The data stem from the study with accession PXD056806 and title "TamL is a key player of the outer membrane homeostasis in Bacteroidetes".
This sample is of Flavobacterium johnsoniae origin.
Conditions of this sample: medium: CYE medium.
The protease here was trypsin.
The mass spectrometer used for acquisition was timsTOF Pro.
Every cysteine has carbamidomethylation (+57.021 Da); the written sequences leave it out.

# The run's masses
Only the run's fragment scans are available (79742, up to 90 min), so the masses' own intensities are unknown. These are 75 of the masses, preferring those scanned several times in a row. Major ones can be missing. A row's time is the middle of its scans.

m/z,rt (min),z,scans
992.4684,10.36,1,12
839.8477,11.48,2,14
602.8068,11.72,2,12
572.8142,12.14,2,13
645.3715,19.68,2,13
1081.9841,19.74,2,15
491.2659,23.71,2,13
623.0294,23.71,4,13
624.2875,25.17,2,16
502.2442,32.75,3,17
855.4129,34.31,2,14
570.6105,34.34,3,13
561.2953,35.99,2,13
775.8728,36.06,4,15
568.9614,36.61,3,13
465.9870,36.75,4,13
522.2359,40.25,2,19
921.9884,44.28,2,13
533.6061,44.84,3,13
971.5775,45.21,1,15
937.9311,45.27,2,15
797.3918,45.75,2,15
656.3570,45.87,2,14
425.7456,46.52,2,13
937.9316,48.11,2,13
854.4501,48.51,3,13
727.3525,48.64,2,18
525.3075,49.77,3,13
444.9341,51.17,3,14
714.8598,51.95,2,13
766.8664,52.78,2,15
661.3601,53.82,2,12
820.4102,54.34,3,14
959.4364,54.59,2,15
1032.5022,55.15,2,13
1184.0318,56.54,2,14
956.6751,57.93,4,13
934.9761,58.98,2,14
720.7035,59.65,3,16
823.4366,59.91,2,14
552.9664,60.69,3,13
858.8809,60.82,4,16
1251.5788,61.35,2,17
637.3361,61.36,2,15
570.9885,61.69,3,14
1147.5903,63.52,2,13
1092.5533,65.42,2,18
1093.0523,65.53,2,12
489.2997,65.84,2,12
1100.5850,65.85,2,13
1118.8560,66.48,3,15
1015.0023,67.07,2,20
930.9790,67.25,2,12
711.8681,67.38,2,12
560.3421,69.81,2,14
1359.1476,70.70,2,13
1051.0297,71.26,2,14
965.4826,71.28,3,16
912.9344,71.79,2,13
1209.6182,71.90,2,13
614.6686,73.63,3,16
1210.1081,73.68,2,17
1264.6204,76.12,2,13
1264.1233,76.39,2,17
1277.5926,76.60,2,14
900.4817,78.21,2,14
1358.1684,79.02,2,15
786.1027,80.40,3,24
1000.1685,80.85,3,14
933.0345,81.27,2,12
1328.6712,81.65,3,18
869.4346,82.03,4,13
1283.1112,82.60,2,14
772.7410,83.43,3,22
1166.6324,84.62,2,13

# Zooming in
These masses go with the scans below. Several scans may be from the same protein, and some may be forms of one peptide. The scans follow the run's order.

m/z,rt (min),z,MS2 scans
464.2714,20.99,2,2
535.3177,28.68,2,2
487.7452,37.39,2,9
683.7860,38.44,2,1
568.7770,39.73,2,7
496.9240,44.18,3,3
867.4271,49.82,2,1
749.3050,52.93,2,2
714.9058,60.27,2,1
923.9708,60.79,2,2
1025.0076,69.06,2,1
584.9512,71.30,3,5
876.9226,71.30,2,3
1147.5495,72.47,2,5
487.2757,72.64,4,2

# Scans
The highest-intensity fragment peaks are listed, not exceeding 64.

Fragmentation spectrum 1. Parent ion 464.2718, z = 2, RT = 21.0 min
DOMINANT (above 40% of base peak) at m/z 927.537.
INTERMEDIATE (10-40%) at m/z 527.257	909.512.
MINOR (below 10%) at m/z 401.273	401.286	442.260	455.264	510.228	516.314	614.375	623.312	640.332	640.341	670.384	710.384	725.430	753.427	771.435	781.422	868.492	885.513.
Ranked matches:
#1 RTGPDLLR | 99%
Identified fragments: 401.286 y3; 455.264 parent-18^2; 510.228 b5-17; 516.314 y4; 527.257 b5; 623.312 b6-17; 640.341 b6; 670.384 y6; 725.430 a7; 753.427 b7; 771.435 y7; 927.537 parent

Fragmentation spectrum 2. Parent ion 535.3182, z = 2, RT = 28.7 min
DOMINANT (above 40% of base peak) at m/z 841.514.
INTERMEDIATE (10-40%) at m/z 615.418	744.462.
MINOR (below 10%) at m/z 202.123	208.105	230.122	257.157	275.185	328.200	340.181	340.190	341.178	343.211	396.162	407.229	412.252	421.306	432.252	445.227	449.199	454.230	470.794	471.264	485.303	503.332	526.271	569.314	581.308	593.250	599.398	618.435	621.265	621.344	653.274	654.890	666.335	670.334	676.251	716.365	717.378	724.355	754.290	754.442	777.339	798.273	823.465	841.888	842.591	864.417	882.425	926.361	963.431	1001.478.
Ranked matches:
#1 EVPEILNKK | 95%
Identified fragments: 412.252 y7-18^2; 470.794 y8^2; 485.303 y4-17; 615.418 y5; 744.462 y6; 841.514 y7

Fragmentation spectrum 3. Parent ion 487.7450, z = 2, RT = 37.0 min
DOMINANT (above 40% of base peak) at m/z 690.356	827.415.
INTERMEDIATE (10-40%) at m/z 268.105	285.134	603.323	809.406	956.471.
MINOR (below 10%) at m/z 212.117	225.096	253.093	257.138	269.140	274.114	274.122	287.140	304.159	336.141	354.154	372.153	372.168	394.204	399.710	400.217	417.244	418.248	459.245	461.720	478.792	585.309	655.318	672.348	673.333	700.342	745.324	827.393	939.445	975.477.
Ranked matches:
#1 FHSWLER | 99%
Identified fragments: 225.096 HS internal; 257.138 a2; 285.134 b2; 304.159 y2; 354.154 b3-18; 372.168 b3; 400.217 y3-17; 417.244 y3; 585.309 y4-18; 603.323 y4; 672.348 y5-18; 673.333 y5-17; 690.356 y5; 809.406 y6-18; 827.415 y6

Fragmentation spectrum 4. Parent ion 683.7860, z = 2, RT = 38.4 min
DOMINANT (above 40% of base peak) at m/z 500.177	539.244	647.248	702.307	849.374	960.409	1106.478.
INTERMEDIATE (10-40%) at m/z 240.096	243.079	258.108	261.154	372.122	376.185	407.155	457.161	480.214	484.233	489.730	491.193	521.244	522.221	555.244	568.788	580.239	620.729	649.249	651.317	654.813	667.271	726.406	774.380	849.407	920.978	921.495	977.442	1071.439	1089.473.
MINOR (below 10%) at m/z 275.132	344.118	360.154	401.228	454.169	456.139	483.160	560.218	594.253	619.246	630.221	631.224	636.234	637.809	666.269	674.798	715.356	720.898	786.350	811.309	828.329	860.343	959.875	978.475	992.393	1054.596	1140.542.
Ranked matches:
#1 EMEQFYYDNK | 99%
Identified fragments: 240.096 EQ-18 internal; 243.079 b2-18; 258.108 EQ internal; 261.154 y2; 372.122 b3-18; 376.185 y3; 480.214 y7-18^2; 500.177 b4-18; 522.221 y4-17; 539.244 y4; 647.248 b5-18; 702.307 y5; 828.329 b6; 849.374 y6; 960.409 y7-17; 977.442 y7; 1106.478 y8

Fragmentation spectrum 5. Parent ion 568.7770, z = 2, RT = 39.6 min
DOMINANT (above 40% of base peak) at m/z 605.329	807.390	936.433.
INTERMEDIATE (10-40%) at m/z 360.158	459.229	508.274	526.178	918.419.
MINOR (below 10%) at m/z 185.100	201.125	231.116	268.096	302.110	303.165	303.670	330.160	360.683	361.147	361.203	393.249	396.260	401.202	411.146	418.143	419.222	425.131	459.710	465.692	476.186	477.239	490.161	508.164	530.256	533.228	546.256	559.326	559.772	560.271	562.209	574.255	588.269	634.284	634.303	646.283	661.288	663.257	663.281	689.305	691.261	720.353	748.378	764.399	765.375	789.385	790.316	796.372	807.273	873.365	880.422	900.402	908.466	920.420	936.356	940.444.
Ranked matches:
#1 SLESDPDFVK | 99%
Identified fragments: 201.125 b2; 303.165 y5^2; 330.160 b3; 360.158 PDF internal; 360.683 y6^2; 393.249 y3; 459.710 y8-18^2; 508.274 y4; 559.772 parent-18^2; 560.271 parent-17^2; 605.329 y5; 720.353 y6; 789.385 y7-18; 807.390 y7; 873.365 b8-18; 918.419 y8-18; 936.433 y8

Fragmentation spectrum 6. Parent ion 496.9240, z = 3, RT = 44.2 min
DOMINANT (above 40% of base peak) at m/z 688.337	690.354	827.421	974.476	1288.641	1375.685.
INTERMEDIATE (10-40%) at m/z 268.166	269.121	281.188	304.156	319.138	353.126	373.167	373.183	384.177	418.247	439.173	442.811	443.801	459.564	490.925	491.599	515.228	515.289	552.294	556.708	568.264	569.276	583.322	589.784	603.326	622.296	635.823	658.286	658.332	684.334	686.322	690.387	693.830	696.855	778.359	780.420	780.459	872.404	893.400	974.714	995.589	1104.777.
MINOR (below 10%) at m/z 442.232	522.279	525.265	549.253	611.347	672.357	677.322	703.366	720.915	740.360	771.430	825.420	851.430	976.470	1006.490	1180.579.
Against scan 3, this peptide measures about 514.27 Da heavier. Recurring here: that scan's y2, y4, y5 and y6.
Ranked matches:
#1 LSGEKFHSWLER | 99%
Identified fragments: 304.156 y2; 490.925 parent-18^3; 515.289 b5; 603.326 y4; 635.823 y10-18^2; 672.357 y5-18; 688.337 y11^2; 690.354 y5; 827.421 y6; 974.476 y7; 1288.641 y10; 1375.685 y11

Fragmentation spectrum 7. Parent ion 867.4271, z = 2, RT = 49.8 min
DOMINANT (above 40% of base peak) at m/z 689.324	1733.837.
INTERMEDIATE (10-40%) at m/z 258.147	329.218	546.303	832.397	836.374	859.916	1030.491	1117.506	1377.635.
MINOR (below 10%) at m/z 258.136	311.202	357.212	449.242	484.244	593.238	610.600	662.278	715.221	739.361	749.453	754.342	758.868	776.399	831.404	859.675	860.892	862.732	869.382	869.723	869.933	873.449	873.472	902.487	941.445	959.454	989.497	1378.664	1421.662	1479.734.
Ranked matches:
#1 SLGVPYSAQDVENAQR | 90%
Identified fragments: 258.147 b3; 329.218 a4; 357.212 b4; 662.278 PYSAQD internal; 689.324 y12^2; 758.868 y14-17^2; 831.404 y7; 941.445 y8-18; 959.454 y8; 1030.491 y9; 1117.506 y10; 1377.635 y12; 1733.837 parent

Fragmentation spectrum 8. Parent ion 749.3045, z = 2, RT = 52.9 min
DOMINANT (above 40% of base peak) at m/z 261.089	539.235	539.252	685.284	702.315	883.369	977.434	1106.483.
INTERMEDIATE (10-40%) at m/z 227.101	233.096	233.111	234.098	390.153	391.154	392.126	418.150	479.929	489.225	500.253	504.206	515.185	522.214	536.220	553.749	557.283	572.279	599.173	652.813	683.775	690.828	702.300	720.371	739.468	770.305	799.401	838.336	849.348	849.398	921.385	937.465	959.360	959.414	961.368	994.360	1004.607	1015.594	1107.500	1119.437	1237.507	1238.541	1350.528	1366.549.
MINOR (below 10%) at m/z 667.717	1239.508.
Relative to scan 4, this peptide measures about 131.04 Da heavier. Recurring here: that scan's y4, y5, y7 and y8. Moved by the same mass: scan 4's b6 to 959.360 (b7 here).
Ranked matches:
#1 MEMEQFYYDNK | 99%
Identified fragments: 233.096 a2; 261.089 b2; 392.126 b3; 489.225 y7^2; 522.214 y4-17; 539.252 y4; 553.749 y8^2; 683.775 y10^2; 685.284 y5-17; 702.315 y5; 959.360 b7; 959.414 y7-18; 977.434 y7; 1106.483 y8; 1237.507 y9; 1366.549 y10

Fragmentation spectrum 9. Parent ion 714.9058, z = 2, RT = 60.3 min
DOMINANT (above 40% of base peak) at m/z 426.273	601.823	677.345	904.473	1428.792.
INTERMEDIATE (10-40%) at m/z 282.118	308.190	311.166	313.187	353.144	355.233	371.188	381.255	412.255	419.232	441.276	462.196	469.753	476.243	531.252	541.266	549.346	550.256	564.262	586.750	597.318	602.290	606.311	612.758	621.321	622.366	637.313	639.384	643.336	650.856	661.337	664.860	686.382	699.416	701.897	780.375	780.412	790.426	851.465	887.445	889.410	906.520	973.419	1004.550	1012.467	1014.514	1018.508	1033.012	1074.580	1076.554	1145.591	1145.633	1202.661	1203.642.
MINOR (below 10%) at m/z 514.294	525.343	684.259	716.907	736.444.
Ranked matches:
#1 LLGAAVNIASSADVK | 99%
Identified fragments: 313.187 LGAA internal; 355.233 b4; 426.273 b5; 525.343 b6; 601.823 y13^2; 606.311 y6; 622.366 b7-17; 639.384 b7; 677.345 y7; 790.426 y8; 887.445 y9-17; 904.473 y9; 1074.580 y11; 1145.633 y12; 1202.661 y13

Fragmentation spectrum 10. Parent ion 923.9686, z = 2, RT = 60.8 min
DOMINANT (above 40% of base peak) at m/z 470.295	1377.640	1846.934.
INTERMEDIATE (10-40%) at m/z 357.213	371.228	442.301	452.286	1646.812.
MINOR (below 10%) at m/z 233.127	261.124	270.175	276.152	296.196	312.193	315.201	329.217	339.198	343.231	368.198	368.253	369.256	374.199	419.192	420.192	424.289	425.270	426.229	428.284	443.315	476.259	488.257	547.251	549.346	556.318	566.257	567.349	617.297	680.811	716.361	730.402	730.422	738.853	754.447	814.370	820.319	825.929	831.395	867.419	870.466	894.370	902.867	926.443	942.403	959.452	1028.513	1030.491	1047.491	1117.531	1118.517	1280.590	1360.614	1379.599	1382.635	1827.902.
Relative to scan 7, this peptide measures about 113.08 Da heavier. Recurring here: that scan's y7, y8, y9 and y12. Moved by the same mass: scan 7's b3 to 371.228 (b4 here), b4 to 470.295 (b5 here).
Ranked matches:
#1 ISLGVPYSAQDVENAQR | 99%
Identified fragments: 233.127 PY-28 internal; 261.124 PY internal; 296.196 b3-18; 343.231 a4; 357.213 SLGV internal; 371.228 b4; 419.192 PYSA internal; 442.301 a5; 452.286 b5-18; 470.295 b5; 488.257 y4; 547.251 PYSAQ internal; 549.346 b6-18; 567.349 b6; 617.297 y5; 680.811 y12-17^2; 716.361 y6; 730.422 b7; 738.853 y13^2; 814.370 y7-17; 831.395 y7; 867.419 y16^2; 870.466 b9-18; 959.452 y8; 1030.491 y9; 1117.531 y10; 1280.590 y11; 1360.614 y12-17; 1377.640 y12; 1646.812 y15; 1846.934 parent

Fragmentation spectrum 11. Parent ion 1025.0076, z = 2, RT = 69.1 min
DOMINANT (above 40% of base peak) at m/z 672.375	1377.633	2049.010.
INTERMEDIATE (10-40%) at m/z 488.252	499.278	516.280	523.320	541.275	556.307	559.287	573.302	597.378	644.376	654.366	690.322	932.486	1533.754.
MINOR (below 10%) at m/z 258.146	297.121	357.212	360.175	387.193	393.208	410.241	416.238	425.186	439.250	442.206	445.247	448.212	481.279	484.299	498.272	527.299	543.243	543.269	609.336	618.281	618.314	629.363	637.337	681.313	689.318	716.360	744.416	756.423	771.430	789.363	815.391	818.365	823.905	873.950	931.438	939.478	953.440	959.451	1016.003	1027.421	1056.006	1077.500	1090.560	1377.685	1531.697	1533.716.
Compared with scan 10, this peptide measures about 202.08 Da heavier. Shared peaks include scan 10's y4, y6, y8 and y12. Shifted by that mass: that scan's b4 to 573.302 (b6 here), b5 to 672.375 (b7 here), b7 to 932.486 (b9 here).
Ranked matches:
#1 AMISLGVPYSAQDVENAQR | 90%
Identified fragments: 357.212 SLGV internal; 445.247 MISL internal; 488.252 y4; 498.272 b5-18; 516.280 b5; 573.302 b6; 644.376 a7; 654.366 b7-18; 672.375 b7; 689.318 y12^2; 716.360 y6; 815.391 y15-17^2; 823.905 y15^2; 932.486 b9; 959.451 y8; 1016.003 parent-18^2; 1090.560 b11; 1377.633 y12; 1533.716 y14

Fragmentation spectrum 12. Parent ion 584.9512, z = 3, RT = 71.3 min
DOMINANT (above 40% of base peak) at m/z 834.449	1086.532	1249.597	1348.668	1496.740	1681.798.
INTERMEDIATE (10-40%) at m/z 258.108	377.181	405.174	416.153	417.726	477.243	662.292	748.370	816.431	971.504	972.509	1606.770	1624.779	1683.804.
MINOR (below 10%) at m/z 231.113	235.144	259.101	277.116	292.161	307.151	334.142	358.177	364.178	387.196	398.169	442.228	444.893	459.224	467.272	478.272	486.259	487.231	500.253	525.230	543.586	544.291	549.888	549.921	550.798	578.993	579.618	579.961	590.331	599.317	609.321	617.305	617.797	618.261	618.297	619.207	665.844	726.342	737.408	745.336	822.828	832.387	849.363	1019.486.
Ranked matches:
#1 AGEFVYDHPFLWGSK | 99%
Identified fragments: 258.108 b3; 277.116 EF internal; 377.181 a4; 405.174 b4; 416.153 YDH internal; 417.726 y7^2; 477.243 y4; 486.259 y8^2; 525.230 FVYD internal; 544.291 PFLW internal; 590.331 y5; 748.370 y12^2; 816.431 y7-18; 832.387 y14-18^2; 834.449 y7; 971.504 y8; 1086.532 y9; 1249.597 y10; 1348.668 y11; 1606.770 y13-18; 1624.779 y13; 1681.798 y14

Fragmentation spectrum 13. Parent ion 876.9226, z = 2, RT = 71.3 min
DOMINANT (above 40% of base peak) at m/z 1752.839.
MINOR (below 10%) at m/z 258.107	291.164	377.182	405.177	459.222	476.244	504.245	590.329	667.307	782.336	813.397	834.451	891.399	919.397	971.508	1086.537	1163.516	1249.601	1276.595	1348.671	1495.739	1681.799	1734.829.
The same neutral mass as scan 12, at another charge and at about the same time. Shared peaks include that scan's b4, y5, y7, y8, y9, y10, y11 and y14.
Ranked matches:
#1 AGEFVYDHPFLWGSK | 99%
Identified fragments: 258.107 b3; 291.164 y3; 377.182 a4; 405.177 b4; 504.245 b5; 590.329 y5; 667.307 b6; 782.336 b7; 834.451 y7; 891.399 a8; 919.397 b8; 971.508 y8; 1086.537 y9; 1163.516 b10; 1249.601 y10; 1276.595 b11; 1348.671 y11; 1495.739 y12; 1681.799 y14; 1752.839 parent

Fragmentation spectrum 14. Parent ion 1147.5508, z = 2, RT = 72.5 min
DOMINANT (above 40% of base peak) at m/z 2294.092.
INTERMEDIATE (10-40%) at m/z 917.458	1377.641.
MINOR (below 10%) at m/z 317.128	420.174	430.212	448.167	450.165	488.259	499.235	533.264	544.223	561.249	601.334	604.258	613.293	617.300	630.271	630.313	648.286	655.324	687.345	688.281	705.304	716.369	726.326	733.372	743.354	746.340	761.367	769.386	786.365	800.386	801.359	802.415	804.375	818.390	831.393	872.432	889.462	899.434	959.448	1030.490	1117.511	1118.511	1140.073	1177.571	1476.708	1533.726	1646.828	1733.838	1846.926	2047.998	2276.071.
Against scan 11, the neutral mass is about 245.09 Da heavier. Shared peaks include scan 11's y4, y6, y8, y12 and y14. Shifted by that mass: scan 11's b5 to 761.367 (b7 here), b6 to 818.390 (b8 here), b7 to 917.458 (b9 here), b9 to 1177.571 (b11 here).
Ranked matches:
#1 MNAMISLGVPYSAQDVENAQR | 99%
Identified fragments: 317.128 b3; 420.174 a4; 430.212 NAMI internal; 448.167 b4; 488.259 y4; 544.223 b5-17; 561.249 b5; 617.300 y5; 630.271 b6-18; 648.286 b6; 716.369 y6; 733.372 a7; 743.354 b7-18; 761.367 b7; 800.386 b8-18; 801.359 b8-17; 818.390 b8; 831.393 y7; 889.462 a9; 917.458 b9; 959.448 y8; 1030.490 y9; 1117.511 y10; 1118.511 y10 M+1; 1177.571 b11; 1377.641 y12; 1476.708 y13; 1533.726 y14; 1646.828 y15; 1733.838 y16; 1846.926 y17; 2294.092 parent

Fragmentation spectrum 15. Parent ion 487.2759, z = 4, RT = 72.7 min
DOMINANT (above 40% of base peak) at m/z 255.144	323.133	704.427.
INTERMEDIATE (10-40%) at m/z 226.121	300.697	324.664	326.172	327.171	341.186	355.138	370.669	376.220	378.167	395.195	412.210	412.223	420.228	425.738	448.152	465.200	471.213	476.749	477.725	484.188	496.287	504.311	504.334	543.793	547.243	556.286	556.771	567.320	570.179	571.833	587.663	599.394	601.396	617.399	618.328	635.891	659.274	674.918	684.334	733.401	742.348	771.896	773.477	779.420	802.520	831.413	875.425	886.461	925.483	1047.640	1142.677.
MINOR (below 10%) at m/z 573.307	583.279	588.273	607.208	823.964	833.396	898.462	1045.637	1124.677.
Ranked matches:
#1 WLFDNKPLDISLTQKK | 90%
Identified fragments: 326.172 PLD internal; 504.311 y4; 556.286 b9-18^2; 556.771 b9-17^2; 571.833 y10^2; 599.394 y5-18; 617.399 y5; 635.891 y11^2; 659.274 b5-17; 704.427 y6; 823.964 y14^2; 1045.637 y9; 1124.677 y10-18; 1142.677 y10

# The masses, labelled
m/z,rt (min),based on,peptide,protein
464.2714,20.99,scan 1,RTGPDLLR,cytochrome-c oxidase (A5FGW0)
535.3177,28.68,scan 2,EVPEILNKK,Sodium/hydrogen exchanger (A5FD70)
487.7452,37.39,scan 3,FHSWLER,cytochrome-c oxidase (A5FGW0)
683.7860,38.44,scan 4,EMEQFYYDNK,cytochrome-c oxidase (A5FGW0)
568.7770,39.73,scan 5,SLESDPDFVK,cytochrome-c oxidase (A5FGW0)
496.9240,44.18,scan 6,LSGEKFHSWLER,cytochrome-c oxidase (A5FGW0)
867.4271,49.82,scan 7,SLGVPYSAQDVENAQR,cytochrome-c oxidase (A5FGW0)
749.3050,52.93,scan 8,MEMEQFYYDNK,cytochrome-c oxidase (A5FGW0)
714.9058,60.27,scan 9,LLGAAVNIASSADVK,Sodium/hydrogen exchanger (A5FD70)
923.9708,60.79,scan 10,ISLGVPYSAQDVENAQR,cytochrome-c oxidase (A5FGW0)
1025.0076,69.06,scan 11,AMISLGVPYSAQDVENAQR,cytochrome-c oxidase (A5FGW0)
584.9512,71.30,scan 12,AGEFVYDHPFLWGSK,cytochrome-c oxidase (A5FGW0)
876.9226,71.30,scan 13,AGEFVYDHPFLWGSK,cytochrome-c oxidase (A5FGW0)
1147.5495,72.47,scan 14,MNAMISLGVPYSAQDVENAQR,cytochrome-c oxidase (A5FGW0)
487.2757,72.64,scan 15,WLFDNKPLDISLTQKK,cytochrome-c oxidase (A5FGW0)

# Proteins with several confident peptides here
- Scans 1, 3, 4, 5, 6, 7, 8, 10, 11, 12, 13, 14 and 15: 12 peptides of cytochrome-c oxidase (Fjoh_2537, A5FGW0). These scans cover residues 1-11, 482-493, 573-595, 626-662 and 674-683 of its 727 residues.
- Scans 2 and 9: 2 peptides of Sodium/hydrogen exchanger (Fjoh_3830, A5FD70). These scans cover residues 472-486 and 655-663 of its 706 residues.